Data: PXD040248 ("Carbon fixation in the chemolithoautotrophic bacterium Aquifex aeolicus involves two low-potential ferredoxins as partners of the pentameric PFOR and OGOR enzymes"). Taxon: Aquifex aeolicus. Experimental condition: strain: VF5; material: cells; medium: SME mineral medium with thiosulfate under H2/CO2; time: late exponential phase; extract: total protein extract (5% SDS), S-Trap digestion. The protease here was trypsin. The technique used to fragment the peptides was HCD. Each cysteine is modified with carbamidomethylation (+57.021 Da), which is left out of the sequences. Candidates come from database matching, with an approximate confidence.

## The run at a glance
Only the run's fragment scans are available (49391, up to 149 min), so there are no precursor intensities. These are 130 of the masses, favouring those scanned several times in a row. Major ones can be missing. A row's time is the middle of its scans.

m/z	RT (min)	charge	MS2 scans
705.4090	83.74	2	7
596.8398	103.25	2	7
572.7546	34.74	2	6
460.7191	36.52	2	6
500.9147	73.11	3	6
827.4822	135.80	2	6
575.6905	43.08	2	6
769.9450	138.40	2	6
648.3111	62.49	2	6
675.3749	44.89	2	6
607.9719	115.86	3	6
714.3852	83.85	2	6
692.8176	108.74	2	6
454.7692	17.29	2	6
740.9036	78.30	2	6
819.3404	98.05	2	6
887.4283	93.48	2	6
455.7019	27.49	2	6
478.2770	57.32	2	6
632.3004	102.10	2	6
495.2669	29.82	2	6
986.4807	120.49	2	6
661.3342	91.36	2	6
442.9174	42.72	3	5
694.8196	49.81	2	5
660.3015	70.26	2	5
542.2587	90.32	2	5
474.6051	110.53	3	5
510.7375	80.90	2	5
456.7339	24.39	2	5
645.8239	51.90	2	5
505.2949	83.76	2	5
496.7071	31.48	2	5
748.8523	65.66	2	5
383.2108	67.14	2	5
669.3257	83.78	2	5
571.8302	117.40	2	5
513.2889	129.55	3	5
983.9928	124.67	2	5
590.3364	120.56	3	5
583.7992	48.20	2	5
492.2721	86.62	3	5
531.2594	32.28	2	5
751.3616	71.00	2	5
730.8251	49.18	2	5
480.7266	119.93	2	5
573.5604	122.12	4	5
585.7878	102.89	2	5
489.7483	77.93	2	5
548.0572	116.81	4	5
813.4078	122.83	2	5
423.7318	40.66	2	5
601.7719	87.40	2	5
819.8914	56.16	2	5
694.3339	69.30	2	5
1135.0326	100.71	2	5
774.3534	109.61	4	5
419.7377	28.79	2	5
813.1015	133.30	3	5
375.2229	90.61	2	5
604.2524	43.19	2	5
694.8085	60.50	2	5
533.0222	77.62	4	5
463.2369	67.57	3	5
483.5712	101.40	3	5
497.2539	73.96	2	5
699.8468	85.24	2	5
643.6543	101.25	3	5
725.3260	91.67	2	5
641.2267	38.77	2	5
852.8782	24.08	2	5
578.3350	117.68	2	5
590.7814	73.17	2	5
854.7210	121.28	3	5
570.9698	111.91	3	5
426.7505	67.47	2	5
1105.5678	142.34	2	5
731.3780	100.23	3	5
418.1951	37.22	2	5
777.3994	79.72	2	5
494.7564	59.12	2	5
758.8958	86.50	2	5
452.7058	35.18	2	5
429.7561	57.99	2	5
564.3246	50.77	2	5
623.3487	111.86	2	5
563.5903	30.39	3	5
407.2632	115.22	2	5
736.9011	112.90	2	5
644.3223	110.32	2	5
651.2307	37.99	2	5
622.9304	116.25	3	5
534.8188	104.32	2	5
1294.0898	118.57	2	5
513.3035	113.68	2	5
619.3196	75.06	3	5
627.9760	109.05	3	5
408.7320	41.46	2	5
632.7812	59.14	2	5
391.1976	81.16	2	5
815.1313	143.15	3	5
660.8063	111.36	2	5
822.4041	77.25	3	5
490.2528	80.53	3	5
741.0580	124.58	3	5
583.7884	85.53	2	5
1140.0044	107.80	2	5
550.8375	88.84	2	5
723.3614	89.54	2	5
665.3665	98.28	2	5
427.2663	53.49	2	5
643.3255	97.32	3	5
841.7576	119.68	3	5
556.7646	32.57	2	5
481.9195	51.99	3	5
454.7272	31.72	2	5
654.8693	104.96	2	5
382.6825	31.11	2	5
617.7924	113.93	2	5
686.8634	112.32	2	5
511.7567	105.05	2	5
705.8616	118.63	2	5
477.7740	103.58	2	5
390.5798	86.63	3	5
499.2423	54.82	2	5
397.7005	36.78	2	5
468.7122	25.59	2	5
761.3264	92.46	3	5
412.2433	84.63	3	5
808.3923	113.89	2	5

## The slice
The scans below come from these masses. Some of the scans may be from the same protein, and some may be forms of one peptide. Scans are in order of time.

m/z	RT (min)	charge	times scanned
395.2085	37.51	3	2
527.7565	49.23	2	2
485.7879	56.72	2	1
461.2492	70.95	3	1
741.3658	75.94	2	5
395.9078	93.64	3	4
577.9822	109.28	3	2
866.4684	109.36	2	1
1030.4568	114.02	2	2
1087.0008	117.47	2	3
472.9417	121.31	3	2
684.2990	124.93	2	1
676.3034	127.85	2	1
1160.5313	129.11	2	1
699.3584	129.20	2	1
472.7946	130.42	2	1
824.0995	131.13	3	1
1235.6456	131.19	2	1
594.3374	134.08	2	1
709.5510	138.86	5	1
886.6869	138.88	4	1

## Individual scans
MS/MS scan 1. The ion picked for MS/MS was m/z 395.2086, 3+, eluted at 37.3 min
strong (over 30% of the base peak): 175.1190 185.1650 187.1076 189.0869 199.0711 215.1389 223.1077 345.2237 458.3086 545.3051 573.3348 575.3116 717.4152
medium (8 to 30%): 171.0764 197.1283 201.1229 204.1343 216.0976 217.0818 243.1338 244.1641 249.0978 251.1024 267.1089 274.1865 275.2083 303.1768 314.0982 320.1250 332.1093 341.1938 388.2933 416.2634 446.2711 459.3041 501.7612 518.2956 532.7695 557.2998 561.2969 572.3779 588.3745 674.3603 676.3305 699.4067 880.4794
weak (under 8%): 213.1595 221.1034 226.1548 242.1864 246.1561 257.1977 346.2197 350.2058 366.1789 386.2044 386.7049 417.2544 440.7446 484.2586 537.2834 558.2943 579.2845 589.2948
Candidate: TNSYEEALKK picked at isotope +1
Match confidence: fair
Next best: -
Fragment matches: 275.2083 y2 | 388.2933 y3 | 588.3745 y5 | 717.4152 y6 | 880.4794 y7 | 440.7446 y7²⁺ | 484.2586 y8²⁺ | 216.0976 b2 | 257.1977 y2-H2O | 699.4067 y6-H2O | 350.2058 y6-H2O²⁺ | 532.7695 y9-NH3²⁺ | 199.0711 b2-NH3

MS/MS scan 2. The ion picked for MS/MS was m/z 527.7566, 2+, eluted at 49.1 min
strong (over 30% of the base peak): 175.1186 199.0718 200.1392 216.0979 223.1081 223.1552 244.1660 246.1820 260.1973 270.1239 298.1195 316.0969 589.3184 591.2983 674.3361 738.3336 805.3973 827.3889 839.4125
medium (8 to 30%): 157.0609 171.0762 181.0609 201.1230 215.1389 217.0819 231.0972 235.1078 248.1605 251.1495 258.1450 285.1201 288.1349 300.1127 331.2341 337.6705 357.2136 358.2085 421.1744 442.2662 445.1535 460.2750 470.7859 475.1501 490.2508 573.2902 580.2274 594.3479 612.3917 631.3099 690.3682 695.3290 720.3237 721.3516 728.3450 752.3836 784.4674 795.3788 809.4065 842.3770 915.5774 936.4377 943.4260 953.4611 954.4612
Candidate: TNSYEEALK
Match confidence: firm
Next best: -
Fragment matches: 260.1973 y2 | 331.2341 y3 | 460.2750 y4 | 589.3184 y5 | 752.3836 y6 | 839.4125 y7 | 953.4611 y8 | 216.0979 b2 | 442.2662 y4-H2O | 936.4377 y8-NH3 | 199.0718 b2-NH3 | 285.1201 b3-H2O | 954.4612 y8 13C

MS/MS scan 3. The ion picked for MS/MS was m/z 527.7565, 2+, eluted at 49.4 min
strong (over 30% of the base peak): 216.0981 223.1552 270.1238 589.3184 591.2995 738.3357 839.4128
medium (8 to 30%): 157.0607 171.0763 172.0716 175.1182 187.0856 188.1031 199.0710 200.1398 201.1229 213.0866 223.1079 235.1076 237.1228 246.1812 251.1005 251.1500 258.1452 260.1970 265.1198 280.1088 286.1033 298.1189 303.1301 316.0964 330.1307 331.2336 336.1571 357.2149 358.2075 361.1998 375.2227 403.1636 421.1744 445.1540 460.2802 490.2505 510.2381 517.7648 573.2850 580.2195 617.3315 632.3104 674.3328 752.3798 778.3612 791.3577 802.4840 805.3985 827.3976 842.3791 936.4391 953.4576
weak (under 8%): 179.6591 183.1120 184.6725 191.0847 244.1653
The same precursor as scan 2 and at about the same time. The peaks in common include that scan's b2, y2, y3, y4, y5, y6, y7 and y8.
Candidate: TNSYEEALK
Match confidence: firm
Next best: -
Fragment matches: 260.1970 y2 | 331.2336 y3 | 460.2802 y4 | 589.3184 y5 | 752.3798 y6 | 839.4128 y7 | 953.4576 y8 | 216.0981 b2 | 303.1301 b3 | 936.4391 y8-NH3 | 199.0710 b2-NH3 | 286.1033 b3-NH3 | 188.1031 a2 | 330.1307 int(EEA)

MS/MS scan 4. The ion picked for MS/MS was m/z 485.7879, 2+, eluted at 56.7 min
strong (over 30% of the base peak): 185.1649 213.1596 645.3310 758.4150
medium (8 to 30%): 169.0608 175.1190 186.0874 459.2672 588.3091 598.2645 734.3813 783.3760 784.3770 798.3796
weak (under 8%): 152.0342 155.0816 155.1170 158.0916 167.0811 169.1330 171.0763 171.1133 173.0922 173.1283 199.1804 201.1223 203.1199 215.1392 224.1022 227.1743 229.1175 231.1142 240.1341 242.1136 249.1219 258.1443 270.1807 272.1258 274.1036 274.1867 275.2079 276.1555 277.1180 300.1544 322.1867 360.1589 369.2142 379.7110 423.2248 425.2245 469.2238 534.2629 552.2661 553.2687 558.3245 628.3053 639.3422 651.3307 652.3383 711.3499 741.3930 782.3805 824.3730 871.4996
Candidate: VILGEGQVR
Match confidence: firm
Next best: -
Fragment matches: 175.1190 y1 | 274.1867 y2 | 459.2672 y4 | 588.3091 y5 | 645.3310 y6 | 758.4150 y7 | 379.7110 y7²⁺ | 871.4996 y8 | 213.1596 b2 | 158.0916 y1-NH3 | 628.3053 y6-NH3 | 741.3930 y7-NH3 | 185.1649 a2 | 171.1133 int(LG) | 186.0874 int(GQ) | 199.1804 int(IL-CO) | 227.1743 int(IL) | 300.1544 int(LGE)

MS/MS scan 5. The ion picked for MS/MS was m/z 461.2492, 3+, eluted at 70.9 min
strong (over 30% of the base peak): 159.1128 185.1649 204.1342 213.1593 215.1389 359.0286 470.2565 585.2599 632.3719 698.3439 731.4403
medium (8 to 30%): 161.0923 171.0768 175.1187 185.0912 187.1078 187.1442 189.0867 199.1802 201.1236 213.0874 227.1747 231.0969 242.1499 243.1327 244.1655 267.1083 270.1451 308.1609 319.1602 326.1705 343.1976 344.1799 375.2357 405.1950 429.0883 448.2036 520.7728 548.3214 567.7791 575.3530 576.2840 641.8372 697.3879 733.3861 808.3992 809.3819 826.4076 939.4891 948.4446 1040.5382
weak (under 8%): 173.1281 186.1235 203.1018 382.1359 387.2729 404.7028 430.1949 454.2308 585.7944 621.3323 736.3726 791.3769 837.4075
Candidate: VLETLQLHEDGK
Match confidence: firm
Next best: -
Fragment matches: 204.1342 y2 | 319.1602 y3 | 448.2036 y4 | 585.2599 y5 | 698.3439 y6 | 826.4076 y7 | 939.4891 y8 | 1040.5382 y9 | 520.7728 y9²⁺ | 641.8372 y11²⁺ | 213.1593 b2 | 186.1235 y2-H2O | 187.1078 y2-NH3 | 430.1949 y4-H2O | 808.3992 y7-H2O | 809.3819 y7-NH3 | 404.7028 y7-H2O²⁺ | 405.1950 y7-NH3²⁺ | 576.2840 y10-H2O²⁺ | 185.1649 a2 | 187.1442 int(TL-CO) | 203.1018 int(ET-CO) | 213.0874 int(ET-H2O) | 215.1389 int(TL) | 231.0969 int(ET) | 242.1499 int(LQ) | 243.1327 int(LE) | 267.1083 int(HE) | 326.1705 int(LET-H2O) | 343.1976 int(TLQ) | 344.1799 int(LET) | 382.1359 int(HED)
Likely also present: STVGSLLSR, charge 2, m/z 460.26; its peaks: 175.1187 y1 | 189.0867 b2 | 375.2357 y3 | 575.3530 y5 | 632.3719 y6 | 731.4403 y7

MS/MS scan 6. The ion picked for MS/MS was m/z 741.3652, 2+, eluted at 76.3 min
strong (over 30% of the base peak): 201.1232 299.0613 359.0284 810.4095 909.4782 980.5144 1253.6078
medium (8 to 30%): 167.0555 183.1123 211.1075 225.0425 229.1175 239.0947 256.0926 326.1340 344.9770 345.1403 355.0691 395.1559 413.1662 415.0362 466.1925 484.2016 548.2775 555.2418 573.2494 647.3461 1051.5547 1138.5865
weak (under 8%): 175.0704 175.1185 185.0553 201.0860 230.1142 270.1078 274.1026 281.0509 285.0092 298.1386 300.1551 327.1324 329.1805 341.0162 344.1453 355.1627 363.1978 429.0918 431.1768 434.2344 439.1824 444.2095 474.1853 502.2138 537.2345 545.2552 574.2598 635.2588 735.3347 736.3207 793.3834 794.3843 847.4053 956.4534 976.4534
Candidate: EVDSAAVYVNASTR
Match confidence: firm
Next best: -
Fragment matches: 175.1185 y1 | 363.1978 y3 | 434.2344 y4 | 548.2775 y5 | 647.3461 y6 | 810.4095 y7 | 909.4782 y8 | 980.5144 y9 | 1051.5547 y10 | 1138.5865 y11 | 1253.6078 y12 | 229.1175 b2 | 344.1453 b3 | 431.1768 b4 | 502.2138 b5 | 573.2494 b6 | 793.3834 y7-NH3 | 211.1075 b2-H2O | 326.1340 b3-H2O | 413.1662 b4-H2O | 484.2016 b5-H2O | 555.2418 b6-H2O | 201.1232 a2 | 545.2552 a6 | 230.1142 int(SAA) | 256.0926 int(DSA-H2O) | 274.1026 int(DSA) | 329.1805 int(SAAV) | 345.1403 int(DSAA)

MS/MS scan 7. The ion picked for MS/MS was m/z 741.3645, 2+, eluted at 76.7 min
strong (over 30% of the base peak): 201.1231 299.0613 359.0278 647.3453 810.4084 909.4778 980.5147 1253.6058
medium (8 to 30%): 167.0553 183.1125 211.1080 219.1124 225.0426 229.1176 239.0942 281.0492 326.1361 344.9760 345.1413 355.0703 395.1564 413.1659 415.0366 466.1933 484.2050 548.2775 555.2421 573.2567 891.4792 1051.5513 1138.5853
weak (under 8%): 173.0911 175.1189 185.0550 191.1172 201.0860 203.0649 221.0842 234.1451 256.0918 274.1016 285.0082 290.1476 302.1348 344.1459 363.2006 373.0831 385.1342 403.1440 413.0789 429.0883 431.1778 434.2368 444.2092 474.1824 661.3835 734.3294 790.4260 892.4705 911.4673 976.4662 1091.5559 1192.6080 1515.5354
Same precursor as scan 6 and at about the same time. The peaks in common include scan 6's y5, y6, y7, y8, y9, y10, y11 and y12.
Candidate: EVDSAAVYVNASTR
Match confidence: firm
Next best: -
Fragment matches: 175.1189 y1 | 363.2006 y3 | 434.2368 y4 | 548.2775 y5 | 647.3453 y6 | 810.4084 y7 | 909.4778 y8 | 980.5147 y9 | 1051.5513 y10 | 1138.5853 y11 | 1253.6058 y12 | 229.1176 b2 | 344.1459 b3 | 431.1778 b4 | 573.2567 b6 | 211.1080 b2-H2O | 326.1361 b3-H2O | 413.1659 b4-H2O | 484.2050 b5-H2O | 555.2421 b6-H2O | 201.1231 a2 | 185.0550 int(DS-H2O) | 203.0649 int(DS) | 256.0918 int(DSA-H2O) | 274.1016 int(DSA) | 302.1348 int(VDS) | 345.1413 int(DSAA)

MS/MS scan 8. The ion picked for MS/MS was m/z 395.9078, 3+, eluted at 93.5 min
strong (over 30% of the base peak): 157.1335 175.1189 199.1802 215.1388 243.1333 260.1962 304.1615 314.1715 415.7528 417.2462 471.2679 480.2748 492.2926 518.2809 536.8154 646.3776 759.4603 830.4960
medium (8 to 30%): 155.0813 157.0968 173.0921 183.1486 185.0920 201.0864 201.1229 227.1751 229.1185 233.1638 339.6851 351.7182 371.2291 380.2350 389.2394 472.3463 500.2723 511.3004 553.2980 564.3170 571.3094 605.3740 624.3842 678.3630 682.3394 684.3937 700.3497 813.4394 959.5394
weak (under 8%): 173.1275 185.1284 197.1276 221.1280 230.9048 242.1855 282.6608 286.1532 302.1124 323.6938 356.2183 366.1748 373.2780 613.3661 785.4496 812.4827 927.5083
Candidate: LLEAIKEELK
Match confidence: firm
Next best: -
Fragment matches: 260.1962 y2 | 389.2394 y3 | 518.2809 y4 | 646.3776 y5 | 323.6938 y5²⁺ | 759.4603 y6 | 380.2350 y6²⁺ | 830.4960 y7 | 415.7528 y7²⁺ | 959.5394 y8 | 480.2748 y8²⁺ | 536.8154 y9²⁺ | 227.1751 b2 | 356.2183 b3 | 242.1855 y2-H2O | 371.2291 y3-H2O | 500.2723 y4-H2O | 812.4827 y7-H2O | 471.2679 y8-H2O²⁺ | 511.3004 b9-H2O²⁺ | 199.1802 a2 | 157.1335 int(AI-CO) | 173.0921 int(EA-CO) | 185.1284 int(AI) | 201.0864 int(EA) | 215.1388 int(LE-CO) | 243.1333 int(LE) | 314.1715 int(LEA)

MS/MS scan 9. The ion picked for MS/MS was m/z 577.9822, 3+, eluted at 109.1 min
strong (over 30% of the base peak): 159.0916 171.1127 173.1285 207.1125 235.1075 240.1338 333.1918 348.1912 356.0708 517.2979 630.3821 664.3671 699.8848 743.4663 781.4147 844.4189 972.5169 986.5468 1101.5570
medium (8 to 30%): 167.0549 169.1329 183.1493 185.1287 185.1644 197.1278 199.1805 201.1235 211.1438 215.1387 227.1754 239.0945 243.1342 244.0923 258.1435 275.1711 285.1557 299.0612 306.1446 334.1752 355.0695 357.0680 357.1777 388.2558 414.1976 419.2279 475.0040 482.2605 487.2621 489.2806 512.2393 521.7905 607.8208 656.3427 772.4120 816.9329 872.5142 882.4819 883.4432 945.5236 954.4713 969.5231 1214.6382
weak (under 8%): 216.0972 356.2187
Candidate: VAYALIEKPEEGVWK
Match confidence: firm
Next best: -
Fragment matches: 333.1918 y2 | 489.2806 y4 | 844.4189 y7 | 972.5169 y8 | 1101.5570 y9 | 1214.6382 y10 | 607.8208 y10²⁺ | 664.3671 y11²⁺ | 699.8848 y12²⁺ | 781.4147 y13²⁺ | 816.9329 y14²⁺ | 171.1127 b2 | 334.1752 b3 | 414.1976 y7-NH3²⁺ | 772.4120 y13-H2O²⁺ | 306.1446 int(AYA) | 348.1912 int(YAL) | 356.2187 int(LIE) | 419.2279 int(AYAL) | 159.0916 immonium W
Likely also present: GINELIELQK, charge 2, m/z 578.83; its peaks: 275.1711 y2 | 285.1557 b3 | 388.2558 y3 | 517.2979 y4 | 630.3821 y5 | 743.4663 y6 | 986.5468 y8

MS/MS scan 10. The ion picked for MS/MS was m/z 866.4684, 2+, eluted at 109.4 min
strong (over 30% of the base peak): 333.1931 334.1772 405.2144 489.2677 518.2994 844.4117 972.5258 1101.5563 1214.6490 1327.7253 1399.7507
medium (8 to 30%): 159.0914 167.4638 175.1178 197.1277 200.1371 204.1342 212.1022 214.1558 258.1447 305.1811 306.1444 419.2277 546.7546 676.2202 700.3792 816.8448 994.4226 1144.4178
Same neutral mass as scan 9, at another charge and at about the same time. Recurring here: that scan's b3, y2, y8, y9 and y10.
Candidate: VAYALIEKPEEGVWK
Match confidence: firm
Next best: -
Fragment matches: 333.1931 y2 | 972.5258 y8 | 1101.5563 y9 | 1214.6490 y10 | 1327.7253 y11 | 334.1772 b3 | 405.2144 b4 | 518.2994 b5 | 1399.7507 b13 | 700.3792 b13²⁺ | 258.1447 int(EK) | 306.1444 int(AYA) | 419.2277 int(AYAL) | 159.0914 immonium W

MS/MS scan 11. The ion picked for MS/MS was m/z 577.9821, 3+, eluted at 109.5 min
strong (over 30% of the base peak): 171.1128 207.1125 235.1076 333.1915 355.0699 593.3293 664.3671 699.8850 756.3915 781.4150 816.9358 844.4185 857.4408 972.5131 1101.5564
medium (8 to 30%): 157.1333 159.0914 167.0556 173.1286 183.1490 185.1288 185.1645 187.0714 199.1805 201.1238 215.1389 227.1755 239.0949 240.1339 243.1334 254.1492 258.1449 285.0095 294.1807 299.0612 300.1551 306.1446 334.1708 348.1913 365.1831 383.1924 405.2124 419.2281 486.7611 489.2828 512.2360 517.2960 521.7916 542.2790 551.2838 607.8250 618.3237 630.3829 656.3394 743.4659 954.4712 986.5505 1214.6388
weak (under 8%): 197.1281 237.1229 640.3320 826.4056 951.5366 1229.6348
Same precursor as scan 9 and at about the same time. Recurring here: scan 9's y8, y9, y10, y10²⁺, y11²⁺, y12²⁺, y13²⁺ and y14²⁺.
Candidate: VAYALIEKPEEGVWK
Match confidence: firm
Next best: -
Fragment matches: 333.1915 y2 | 489.2828 y4 | 618.3237 y5 | 844.4185 y7 | 972.5131 y8 | 486.7611 y8²⁺ | 1101.5564 y9 | 551.2838 y9²⁺ | 1214.6388 y10 | 607.8250 y10²⁺ | 664.3671 y11²⁺ | 699.8850 y12²⁺ | 781.4150 y13²⁺ | 816.9358 y14²⁺ | 171.1128 b2 | 405.2124 b4 | 365.1831 y6-H2O²⁺ | 826.4056 y7-H2O | 542.2790 y9-H2O²⁺ | 157.1333 int(AL-CO) | 185.1288 int(AL) | 199.1805 int(LI-CO) | 207.1125 int(AY-CO) | 215.1389 int(IE-CO) | 227.1755 int(LI) | 235.1076 int(AY) | 240.1339 int(EK-H2O) | 243.1334 int(IE) | 258.1449 int(EK) | 306.1446 int(AYA) | 348.1913 int(YAL) | 419.2281 int(AYAL) | 512.2360 int(PEEGV) | 159.0914 immonium W
Likely also present: EGITYGEIFK, charge 2, m/z 578.80; its peaks: 187.0714 b2 | 294.1807 y2 | 300.1551 b3 | 593.3293 y5 | 756.3915 y6 | 857.4408 y7

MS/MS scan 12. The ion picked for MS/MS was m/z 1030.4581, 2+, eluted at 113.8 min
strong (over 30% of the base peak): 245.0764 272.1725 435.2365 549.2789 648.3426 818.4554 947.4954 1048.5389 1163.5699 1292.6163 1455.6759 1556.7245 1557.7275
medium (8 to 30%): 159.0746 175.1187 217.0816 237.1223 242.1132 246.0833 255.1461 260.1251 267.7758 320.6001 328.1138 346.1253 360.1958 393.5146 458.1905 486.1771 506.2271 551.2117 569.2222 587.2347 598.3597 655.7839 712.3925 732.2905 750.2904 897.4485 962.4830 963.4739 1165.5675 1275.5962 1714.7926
Candidate: DETGTTYEDTEGLVNYPR
Match confidence: firm
Next best: -
Fragment matches: 175.1187 y1 | 272.1725 y2 | 435.2365 y3 | 549.2789 y4 | 648.3426 y5 | 818.4554 y7 | 947.4954 y8 | 1048.5389 y9 | 1163.5699 y10 | 1292.6163 y11 | 1455.6759 y12 | 1556.7245 y13 | 1714.7926 y15 | 245.0764 b2 | 346.1253 b3 | 255.1461 y2-NH3 | 1275.5962 y11-NH3 | 328.1138 b3-H2O | 486.1771 b5-H2O | 587.2347 b6-H2O | 750.2904 b7-H2O | 217.0816 a2 | 159.0746 int(TG) | 242.1132 int(TGT-H2O) | 260.1251 int(TGT) | 1557.7275 y13 13C

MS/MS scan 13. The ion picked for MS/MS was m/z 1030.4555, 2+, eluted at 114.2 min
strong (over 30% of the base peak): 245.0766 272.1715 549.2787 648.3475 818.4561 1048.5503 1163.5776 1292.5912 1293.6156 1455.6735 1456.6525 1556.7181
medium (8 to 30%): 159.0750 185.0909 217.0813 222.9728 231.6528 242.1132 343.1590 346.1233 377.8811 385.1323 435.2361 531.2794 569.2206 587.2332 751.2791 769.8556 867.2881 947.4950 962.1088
The same precursor as scan 12 and at about the same time. The peaks in common include that scan's y4, y5, y7, y8, y9, y10, y12 and y13.
Candidate: DETGTTYEDTEGLVNYPR
Match confidence: firm
Next best: -
Fragment matches: 272.1715 y2 | 435.2361 y3 | 549.2787 y4 | 648.3475 y5 | 818.4561 y7 | 947.4950 y8 | 1048.5503 y9 | 1163.5776 y10 | 1455.6735 y12 | 1556.7181 y13 | 245.0766 b2 | 346.1233 b3 | 769.8556 y13-H2O²⁺ | 385.1323 b4-H2O | 587.2332 b6-H2O | 217.0813 a2 | 159.0750 int(TG)

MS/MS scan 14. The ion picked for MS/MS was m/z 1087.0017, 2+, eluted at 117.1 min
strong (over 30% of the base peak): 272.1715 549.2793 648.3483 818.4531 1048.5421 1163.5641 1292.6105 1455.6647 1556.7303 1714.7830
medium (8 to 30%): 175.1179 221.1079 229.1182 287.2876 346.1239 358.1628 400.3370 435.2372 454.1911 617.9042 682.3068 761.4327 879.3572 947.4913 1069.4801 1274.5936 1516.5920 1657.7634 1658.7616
Relative to scan 12, this peptide measures about 113.09 Da heavier. Shared peaks include scan 12's y7, y8, y9, y10, y11, y12, y13 and y15. Shifted by that mass: scan 12's b2 to 358.1628 (b3 here).
Candidate: LDETGTTYEDTEGLVNYPR
Match confidence: firm
Next best: -
Fragment matches: 175.1179 y1 | 272.1715 y2 | 435.2372 y3 | 549.2793 y4 | 648.3483 y5 | 761.4327 y6 | 818.4531 y7 | 947.4913 y8 | 1048.5421 y9 | 1163.5641 y10 | 1292.6105 y11 | 1455.6647 y12 | 1556.7303 y13 | 1657.7634 y14 | 1714.7830 y15 | 229.1182 b2 | 358.1628 b3 | 1274.5936 y11-H2O | 346.1239 int(DET) | 1658.7616 y14 13C

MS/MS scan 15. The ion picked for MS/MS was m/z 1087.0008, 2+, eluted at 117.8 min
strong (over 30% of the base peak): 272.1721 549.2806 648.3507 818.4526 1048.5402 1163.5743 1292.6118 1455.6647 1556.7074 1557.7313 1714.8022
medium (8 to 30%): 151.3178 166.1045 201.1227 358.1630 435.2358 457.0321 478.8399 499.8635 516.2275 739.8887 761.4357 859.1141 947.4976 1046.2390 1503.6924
Same precursor as scan 14. Shared peaks include scan 14's y7, y8, y9, y10, y11, y12, y13 and y15.
Candidate: LDETGTTYEDTEGLVNYPR
Match confidence: firm
Next best: -
Fragment matches: 272.1721 y2 | 435.2358 y3 | 549.2806 y4 | 648.3507 y5 | 761.4357 y6 | 818.4526 y7 | 947.4976 y8 | 1048.5402 y9 | 1163.5743 y10 | 1292.6118 y11 | 1455.6647 y12 | 1556.7074 y13 | 1714.8022 y15 | 358.1630 b3 | 516.2275 b5 | 201.1227 a2

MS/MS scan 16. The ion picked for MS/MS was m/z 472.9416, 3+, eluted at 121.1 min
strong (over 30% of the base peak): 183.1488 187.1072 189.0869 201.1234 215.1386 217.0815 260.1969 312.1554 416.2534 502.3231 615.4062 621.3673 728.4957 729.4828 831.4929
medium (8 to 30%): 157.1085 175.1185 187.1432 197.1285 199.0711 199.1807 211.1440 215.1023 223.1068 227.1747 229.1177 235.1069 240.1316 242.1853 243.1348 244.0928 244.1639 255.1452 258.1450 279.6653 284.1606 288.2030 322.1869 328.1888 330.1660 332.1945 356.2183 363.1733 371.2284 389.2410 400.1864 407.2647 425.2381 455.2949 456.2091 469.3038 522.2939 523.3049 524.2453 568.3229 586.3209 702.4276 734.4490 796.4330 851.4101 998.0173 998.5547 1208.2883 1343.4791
Candidate: TKENIPIVDFLK
Match confidence: firm
Next best: -
Fragment matches: 260.1969 y2 | 407.2647 y3 | 522.2939 y4 | 621.3673 y5 | 734.4490 y6 | 831.4929 y7 | 416.2534 y7²⁺ | 586.3209 b5 | 242.1853 y2-H2O | 456.2091 b4-NH3

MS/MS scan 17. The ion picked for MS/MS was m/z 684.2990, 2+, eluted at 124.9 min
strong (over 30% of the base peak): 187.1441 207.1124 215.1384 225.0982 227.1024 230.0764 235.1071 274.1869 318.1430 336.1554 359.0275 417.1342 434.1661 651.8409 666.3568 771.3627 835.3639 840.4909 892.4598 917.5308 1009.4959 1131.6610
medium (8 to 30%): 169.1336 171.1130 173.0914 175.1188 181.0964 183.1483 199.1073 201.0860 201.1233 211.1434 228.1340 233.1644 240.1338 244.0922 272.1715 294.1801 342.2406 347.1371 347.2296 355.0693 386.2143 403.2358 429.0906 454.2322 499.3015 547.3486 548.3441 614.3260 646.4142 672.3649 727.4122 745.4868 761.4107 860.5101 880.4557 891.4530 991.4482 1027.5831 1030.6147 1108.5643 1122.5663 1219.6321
Candidate: DNFGVPEEWM[Oxidation]K
Match confidence: good
Next best: -
Fragment matches: 835.3639 y6 | 991.4482 y8 | 230.0764 b2 | 434.1661 b4 | 771.3627 y6-CH4SO | 417.1342 b4-NH3
Likely also present: YATLGDVVTVTVK, charge 2, m/z 683.39; its peaks: 235.1071 b2 | 336.1554 b3 | 347.2296 y3 | 547.3486 y5 | 646.4142 y6 | 745.4868 y7 | 860.5101 y8 | 917.5308 y9 | 1030.6147 y10 | 1131.6610 y11

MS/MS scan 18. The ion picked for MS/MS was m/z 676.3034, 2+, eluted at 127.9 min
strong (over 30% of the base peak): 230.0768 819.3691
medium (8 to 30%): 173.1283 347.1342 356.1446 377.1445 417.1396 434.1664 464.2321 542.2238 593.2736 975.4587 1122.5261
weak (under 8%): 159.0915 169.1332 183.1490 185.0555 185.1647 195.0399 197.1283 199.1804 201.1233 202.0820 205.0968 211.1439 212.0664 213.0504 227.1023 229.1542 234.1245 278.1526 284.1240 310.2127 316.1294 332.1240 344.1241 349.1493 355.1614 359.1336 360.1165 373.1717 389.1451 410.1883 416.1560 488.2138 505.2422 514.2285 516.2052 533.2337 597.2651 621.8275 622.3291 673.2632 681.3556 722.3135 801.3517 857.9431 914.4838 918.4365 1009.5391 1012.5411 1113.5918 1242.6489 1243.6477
Against scan 17, the neutral mass is about 15.99 Da lighter. Shared peaks include scan 17's b2 and b4. Moved by the same mass: that scan's y6 to 819.3691, y8 to 975.4587.
Candidate: DNFGVPEEWMK
Match confidence: firm
Next best: -
Fragment matches: 278.1526 y2 | 464.2321 y3 | 593.2736 y4 | 722.3135 y5 | 819.3691 y6 | 410.1883 y6²⁺ | 918.4365 y7 | 975.4587 y8 | 1122.5261 y9 | 230.0768 b2 | 377.1445 b3 | 434.1664 b4 | 533.2337 b5 | 801.3517 y6-H2O | 212.0664 b2-H2O | 213.0504 b2-NH3 | 359.1336 b3-H2O | 360.1165 b3-NH3 | 416.1560 b4-H2O | 417.1396 b4-NH3 | 516.2052 b5-NH3 | 202.0820 a2 | 349.1493 a3 | 505.2422 a5 | 169.1332 int(VP-CO) | 197.1283 int(VP) | 205.0968 int(FG) | 227.1023 int(PE) | 316.1294 int(EW) | 356.1446 int(PEE) | 542.2238 int(PEEW) | 673.2632 int(PEEWM) | 159.0915 immonium W

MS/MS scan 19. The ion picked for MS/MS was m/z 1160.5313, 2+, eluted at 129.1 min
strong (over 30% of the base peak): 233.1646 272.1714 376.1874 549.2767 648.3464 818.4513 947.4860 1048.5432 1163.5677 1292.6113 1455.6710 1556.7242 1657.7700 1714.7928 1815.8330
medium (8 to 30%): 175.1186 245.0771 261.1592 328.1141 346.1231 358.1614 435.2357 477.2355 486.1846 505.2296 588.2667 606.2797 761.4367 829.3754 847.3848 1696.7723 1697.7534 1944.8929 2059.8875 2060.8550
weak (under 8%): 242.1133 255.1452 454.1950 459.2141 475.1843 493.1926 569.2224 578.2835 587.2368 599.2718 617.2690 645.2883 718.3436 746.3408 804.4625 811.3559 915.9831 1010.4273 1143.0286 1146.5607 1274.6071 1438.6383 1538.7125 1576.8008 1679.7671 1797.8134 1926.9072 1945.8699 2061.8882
Relative to scan 14, this peptide measures about 147.06 Da heavier. Shared peaks include scan 14's y8, y9, y10, y11, y12, y13, y14 and y15. Shifted by that mass: scan 14's b2 to 376.1874 (b3 here), b3 to 505.2296 (b4 here).
Candidate: FLDETGTTYEDTEGLVNYPR
Match confidence: firm
Next best: -
Fragment matches: 175.1186 y1 | 272.1714 y2 | 435.2357 y3 | 549.2767 y4 | 648.3464 y5 | 761.4367 y6 | 818.4513 y7 | 947.4860 y8 | 1048.5432 y9 | 1163.5677 y10 | 1292.6113 y11 | 1455.6710 y12 | 1556.7242 y13 | 1657.7700 y14 | 1714.7928 y15 | 1815.8330 y16 | 1944.8929 y17 | 2059.8875 y18 | 261.1592 b2 | 376.1874 b3 | 505.2296 b4 | 606.2797 b5 | 255.1452 y2-NH3 | 1274.6071 y11-H2O | 1438.6383 y12-NH3 | 1538.7125 y13-H2O | 1696.7723 y15-H2O | 1697.7534 y15-NH3 | 1797.8134 y16-H2O | 588.2667 b5-H2O | 645.2883 b6-H2O | 746.3408 b7-H2O | 847.3848 b8-H2O | 233.1646 a2 | 477.2355 a4 | 578.2835 a5 | 245.0771 int(DE) | 328.1141 int(DET-H2O) | 346.1231 int(DET) | 358.1614 int(LDE)

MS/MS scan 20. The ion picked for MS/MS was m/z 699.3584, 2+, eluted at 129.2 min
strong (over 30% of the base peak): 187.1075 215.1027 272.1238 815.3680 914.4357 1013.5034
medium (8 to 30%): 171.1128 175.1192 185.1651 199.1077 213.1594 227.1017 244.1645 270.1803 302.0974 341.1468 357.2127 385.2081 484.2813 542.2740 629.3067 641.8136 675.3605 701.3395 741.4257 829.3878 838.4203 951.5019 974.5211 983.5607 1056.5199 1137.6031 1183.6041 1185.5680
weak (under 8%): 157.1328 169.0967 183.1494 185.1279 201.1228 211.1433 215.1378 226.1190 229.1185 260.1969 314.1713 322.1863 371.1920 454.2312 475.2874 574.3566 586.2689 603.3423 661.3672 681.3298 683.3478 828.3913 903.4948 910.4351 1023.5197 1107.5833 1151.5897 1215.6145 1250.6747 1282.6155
Candidate: DVGIVVDASGFYR
Match confidence: firm
Next best: -
Fragment matches: 175.1192 y1 | 542.2740 y4 | 629.3067 y5 | 815.3680 y7 | 914.4357 y8 | 1013.5034 y9 | 1183.6041 y11 | 215.1027 b2 | 272.1238 b3 | 385.2081 b4 | 484.2813 b5 | 187.1075 a2 | 357.2127 a4 | 171.1128 int(GI) | 185.1651 int(IV-CO) | 213.1594 int(IV) | 270.1803 int(VGI) | 314.1713 int(VVD)

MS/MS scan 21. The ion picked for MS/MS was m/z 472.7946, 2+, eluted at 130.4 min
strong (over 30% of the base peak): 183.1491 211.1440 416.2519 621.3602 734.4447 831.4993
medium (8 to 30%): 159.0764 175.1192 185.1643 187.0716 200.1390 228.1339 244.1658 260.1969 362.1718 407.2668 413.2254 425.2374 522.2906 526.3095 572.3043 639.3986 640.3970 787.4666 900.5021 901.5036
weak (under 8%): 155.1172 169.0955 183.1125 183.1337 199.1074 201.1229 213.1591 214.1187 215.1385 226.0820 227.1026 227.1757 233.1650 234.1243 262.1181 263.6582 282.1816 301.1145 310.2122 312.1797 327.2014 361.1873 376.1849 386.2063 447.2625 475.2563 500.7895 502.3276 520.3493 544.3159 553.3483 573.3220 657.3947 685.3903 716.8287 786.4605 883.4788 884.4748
Against scan 16, the neutral mass is about 472.23 Da lighter. Recurring here: that scan's y2, y3, y4, y5, y6, y7 and y7²⁺.
Candidate: IPIVDFLK
Match confidence: firm
Next best: -
Fragment matches: 260.1969 y2 | 407.2668 y3 | 522.2906 y4 | 621.3602 y5 | 734.4447 y6 | 831.4993 y7 | 416.2519 y7²⁺ | 211.1440 b2 | 685.3903 b6 | 183.1491 a2 | 657.3947 a6 | 185.1643 int(IV-CO) | 213.1591 int(IV) | 310.2122 int(PIV) | 362.1718 int(VDF) | 376.1849 int(DFL) | 425.2374 int(PIVD) | 475.2563 int(IVDF) | 572.3043 int(PIVDF)

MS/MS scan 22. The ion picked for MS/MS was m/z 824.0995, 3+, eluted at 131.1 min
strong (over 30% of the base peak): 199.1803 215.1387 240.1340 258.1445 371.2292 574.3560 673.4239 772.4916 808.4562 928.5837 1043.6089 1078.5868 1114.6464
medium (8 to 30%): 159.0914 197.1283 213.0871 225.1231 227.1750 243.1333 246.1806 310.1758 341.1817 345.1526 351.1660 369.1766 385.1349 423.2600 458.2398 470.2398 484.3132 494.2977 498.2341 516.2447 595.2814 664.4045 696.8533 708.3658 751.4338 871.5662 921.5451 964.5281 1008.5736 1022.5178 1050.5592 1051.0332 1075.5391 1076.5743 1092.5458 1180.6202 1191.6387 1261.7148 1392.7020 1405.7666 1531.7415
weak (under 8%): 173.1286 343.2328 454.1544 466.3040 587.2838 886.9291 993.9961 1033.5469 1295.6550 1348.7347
Candidate: GSILILTHENPDGDSLGSGLALYK
Match confidence: firm
Next best: -
Fragment matches: 310.1758 y2 | 423.2600 y3 | 494.2977 y4 | 664.4045 y6 | 751.4338 y7 | 808.4562 y8 | 921.5451 y9 | 1008.5736 y10 | 1180.6202 y12 | 1295.6550 y13 | 1392.7020 y14 | 696.8533 y14²⁺ | 886.9291 y17²⁺ | 993.9961 y19²⁺ | 258.1445 b3 | 371.2292 b4 | 484.3132 b5 | 1078.5868 b10 | 240.1340 b3-H2O | 466.3040 b5-H2O | 1531.7415 b15-H2O | 343.2328 a4 | 385.1349 int(PDGD)

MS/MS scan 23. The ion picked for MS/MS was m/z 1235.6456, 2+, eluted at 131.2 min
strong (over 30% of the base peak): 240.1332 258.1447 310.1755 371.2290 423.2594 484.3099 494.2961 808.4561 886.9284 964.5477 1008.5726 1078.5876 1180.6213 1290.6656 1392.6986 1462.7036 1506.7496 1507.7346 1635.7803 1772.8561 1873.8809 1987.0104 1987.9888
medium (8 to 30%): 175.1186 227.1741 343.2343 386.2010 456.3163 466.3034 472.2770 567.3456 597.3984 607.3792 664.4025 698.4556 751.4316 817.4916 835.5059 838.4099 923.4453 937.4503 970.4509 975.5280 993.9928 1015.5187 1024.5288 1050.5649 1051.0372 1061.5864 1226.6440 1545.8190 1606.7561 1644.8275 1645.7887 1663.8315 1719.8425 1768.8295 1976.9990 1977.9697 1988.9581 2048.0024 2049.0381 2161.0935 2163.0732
Same neutral mass as scan 22, at another charge and at about the same time. Shared peaks include scan 22's y6, y7, y8, y10, y12, y14, y17²⁺ and y19²⁺.
Candidate: GSILILTHENPDGDSLGSGLALYK
Match confidence: firm
Next best: -
Fragment matches: 310.1755 y2 | 423.2594 y3 | 494.2961 y4 | 607.3792 y5 | 664.4025 y6 | 751.4316 y7 | 808.4561 y8 | 1008.5726 y10 | 1180.6213 y12 | 1392.6986 y14 | 1506.7496 y15 | 1635.7803 y16 | 1772.8561 y17 | 886.9284 y17²⁺ | 1873.8809 y18 | 937.4503 y18²⁺ | 1987.0104 y19 | 993.9928 y19²⁺ | 258.1447 b3 | 371.2290 b4 | 484.3099 b5 | 597.3984 b6 | 698.4556 b7 | 835.5059 b8 | 964.5477 b9 | 1078.5876 b10 | 1290.6656 b12 | 1462.7036 b14 | 1719.8425 b17 | 1976.9990 b20 | 2048.0024 b21 | 1024.5288 b21²⁺ | 2161.0935 b22 | 240.1332 b3-H2O | 466.3034 b5-H2O | 817.4916 b8-H2O | 1644.8275 b16-H2O | 1645.7887 b16-NH3 | 923.4453 b19-H2O²⁺ | 1015.5187 b21-H2O²⁺ | 343.2343 a4 | 456.3163 a5 | 1226.6440 parent-H2O²⁺ | 227.1741 int(IL)

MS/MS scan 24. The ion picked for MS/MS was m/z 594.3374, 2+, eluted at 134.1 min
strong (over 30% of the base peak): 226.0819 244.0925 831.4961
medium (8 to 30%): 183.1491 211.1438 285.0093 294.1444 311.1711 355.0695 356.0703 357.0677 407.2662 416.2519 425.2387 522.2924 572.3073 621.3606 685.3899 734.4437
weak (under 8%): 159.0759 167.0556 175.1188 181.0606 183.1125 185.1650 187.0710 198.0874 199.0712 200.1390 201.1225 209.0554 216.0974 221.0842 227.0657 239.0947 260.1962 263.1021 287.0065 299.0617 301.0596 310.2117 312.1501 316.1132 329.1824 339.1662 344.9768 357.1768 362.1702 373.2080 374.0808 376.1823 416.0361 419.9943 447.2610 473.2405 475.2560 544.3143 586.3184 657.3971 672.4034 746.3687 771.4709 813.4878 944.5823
Compared with scan 16, this peptide measures about 229.14 Da lighter. The peaks in common include that scan's y2, y3, y4, y5, y6, y7 and y7²⁺. Moved by the same mass: that scan's b5 to 357.1768 (b3 here).
Candidate: ENIPIVDFLK
Match confidence: firm
Next best: -
Fragment matches: 260.1962 y2 | 407.2662 y3 | 522.2924 y4 | 621.3606 y5 | 734.4437 y6 | 831.4961 y7 | 416.2519 y7²⁺ | 944.5823 y8 | 244.0925 b2 | 357.1768 b3 | 813.4878 y7-H2O | 226.0819 b2-H2O | 227.0657 b2-NH3 | 339.1662 b3-H2O | 216.0974 a2 | 329.1824 a3 | 183.1491 int(IP-CO) | 211.1438 int(IP) | 263.1021 int(DF) | 310.2117 int(PIV) | 362.1702 int(VDF) | 425.2387 int(PIVD) | 475.2560 int(IVDF) | 572.3073 int(PIVDF) | 685.3899 int(PIVDFL)

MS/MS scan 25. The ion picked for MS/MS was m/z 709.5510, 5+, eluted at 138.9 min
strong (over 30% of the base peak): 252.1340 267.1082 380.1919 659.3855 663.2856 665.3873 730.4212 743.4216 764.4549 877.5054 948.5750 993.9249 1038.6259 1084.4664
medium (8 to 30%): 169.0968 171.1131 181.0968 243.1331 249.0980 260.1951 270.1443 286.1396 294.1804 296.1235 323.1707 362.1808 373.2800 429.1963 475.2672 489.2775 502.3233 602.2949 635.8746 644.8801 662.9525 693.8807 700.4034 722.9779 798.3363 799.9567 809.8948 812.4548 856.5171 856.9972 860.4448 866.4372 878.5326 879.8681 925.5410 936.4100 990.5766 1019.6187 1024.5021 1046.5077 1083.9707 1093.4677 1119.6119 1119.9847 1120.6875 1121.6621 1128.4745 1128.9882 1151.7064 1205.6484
Candidate: IDHHVGGEFYGMHDYIDPTAPATAALVYEIIK
Match confidence: good
Next best: -
Fragment matches: 260.1951 y2 | 373.2800 y3 | 502.3233 y4 | 665.3873 y5 | 764.4549 y6 | 948.5750 y8 | 1019.6187 y9 | 644.8801 y12²⁺ | 798.3363 b14²⁺ | 879.8681 b15²⁺ | 936.4100 b16²⁺ | 993.9249 b17²⁺ | 662.9525 b17³⁺ | 635.8746 y12-H2O²⁺ | 663.2856 b12-H2O²⁺ | 1083.9707 b19-H2O²⁺ | 252.1340 int(PTA-H2O) | 270.1443 int(PTA) | 1084.4664 b19-H2O²⁺ 13C
Likely also present: EGIELFAGLGSAVR, charge 2, m/z 709.89; its peaks: 429.1963 b4 | 489.2775 y5 | 659.3855 y7 | 730.4212 y8 | 990.5766 y10 | 1119.6119 y11

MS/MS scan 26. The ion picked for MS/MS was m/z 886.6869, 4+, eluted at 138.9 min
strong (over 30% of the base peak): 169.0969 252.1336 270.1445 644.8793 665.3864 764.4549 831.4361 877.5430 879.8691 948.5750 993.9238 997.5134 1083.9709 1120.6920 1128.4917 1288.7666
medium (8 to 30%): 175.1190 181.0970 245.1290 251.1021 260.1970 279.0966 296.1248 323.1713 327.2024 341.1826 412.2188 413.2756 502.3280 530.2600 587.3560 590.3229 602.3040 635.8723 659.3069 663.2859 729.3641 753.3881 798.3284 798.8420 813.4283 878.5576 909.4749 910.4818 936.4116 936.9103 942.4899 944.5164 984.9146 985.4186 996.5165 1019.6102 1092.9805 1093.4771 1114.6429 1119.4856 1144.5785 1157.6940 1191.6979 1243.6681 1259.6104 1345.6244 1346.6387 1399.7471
The same neutral mass as scan 25, in a different charge state and at about the same time. Shared peaks include that scan's b17²⁺, y2, y4, y5, y6, y8, y9 and y12²⁺.
Candidate: IDHHVGGEFYGMHDYIDPTAPATAALVYEIIK
Match confidence: good
Next best: -
Fragment matches: 260.1970 y2 | 502.3280 y4 | 665.3864 y5 | 764.4549 y6 | 877.5430 y7 | 948.5750 y8 | 1019.6102 y9 | 1191.6979 y11 | 644.8793 y12²⁺ | 602.3040 b5 | 879.8691 b15²⁺ | 936.4116 b16²⁺ | 993.9238 b17²⁺ | 1092.9805 b19²⁺ | 1128.4917 b20²⁺ | 635.8723 y12-H2O²⁺ | 663.2859 b12-H2O²⁺ | 984.9146 b17-H2O²⁺ | 1083.9709 b19-H2O²⁺ | 1119.4856 b20-H2O²⁺ | 169.0969 int(AP) | 251.1021 int(DY-CO) | 252.1336 int(PTA-H2O) | 270.1445 int(PTA) | 279.0966 int(DY) | 341.1826 int(TAPA) | 412.2188 int(PATAA) | 936.9103 b16²⁺ 13C | 985.4186 b17-H2O²⁺ 13C | 1093.4771 b19²⁺ 13C

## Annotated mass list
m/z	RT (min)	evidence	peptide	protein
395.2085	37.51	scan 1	TNSYEEALKK picked at isotope +1 (uncertain)	Uncharacterized protein (O67552), if the peptide is right
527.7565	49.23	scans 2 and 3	TNSYEEALK	Uncharacterized protein (O67552)
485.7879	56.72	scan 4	VILGEGQVR	proA
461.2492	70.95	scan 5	VLETLQLHEDGK	Uncharacterized protein (O67552)
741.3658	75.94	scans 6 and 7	EVDSAAVYVNASTR	proA
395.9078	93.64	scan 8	LLEAIKEELK	Uncharacterized protein (O67552)
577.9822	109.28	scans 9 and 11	VAYALIEKPEEGVWK	Uncharacterized protein (O67552)
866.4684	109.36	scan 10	VAYALIEKPEEGVWK	Uncharacterized protein (O67552)
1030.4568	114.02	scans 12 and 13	DETGTTYEDTEGLVNYPR	Uncharacterized protein (O67552)
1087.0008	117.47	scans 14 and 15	LDETGTTYEDTEGLVNYPR	Uncharacterized protein (O67552)
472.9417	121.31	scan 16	TKENIPIVDFLK	Uncharacterized protein (O67552)
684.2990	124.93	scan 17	DNFGVPEEWM[Oxidation]K	proA
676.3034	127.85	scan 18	DNFGVPEEWMK	proA
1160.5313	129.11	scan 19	FLDETGTTYEDTEGLVNYPR	Uncharacterized protein (O67552)
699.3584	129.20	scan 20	DVGIVVDASGFYR	Uncharacterized protein (O67552)
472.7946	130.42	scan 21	IPIVDFLK	Uncharacterized protein (O67552)
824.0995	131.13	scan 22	GSILILTHENPDGDSLGSGLALYK	Uncharacterized protein (O67552)
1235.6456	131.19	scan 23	GSILILTHENPDGDSLGSGLALYK	Uncharacterized protein (O67552)
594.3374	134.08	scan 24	ENIPIVDFLK	Uncharacterized protein (O67552)
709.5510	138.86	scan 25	IDHHVGGEFYGMHDYIDPTAPATAALVYEIIK	Uncharacterized protein (O67552)
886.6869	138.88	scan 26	IDHHVGGEFYGMHDYIDPTAPATAALVYEIIK	Uncharacterized protein (O67552)

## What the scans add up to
- Scans 2, 3, 5, 8, 9, 10, 11, 12, 13, 14, 15, 16, 19, 20, 21, 22, 23, 24, 25 and 26: 13 peptides of Uncharacterized protein (aq_1630, O67552). These scans cover residues 2-13, 17-40, 79-91, 104-135, 206-217, 227-246, 253-267, 300-308 and 310-319 of its 325 residues. Scan 1 may belong here too.
- Scans 4, 6, 7, 17 and 18: 3 peptides of Gamma-glutamyl phosphate reductase (proA, O67166). These scans cover residues 364-377 and 414-433 of its 435 residues.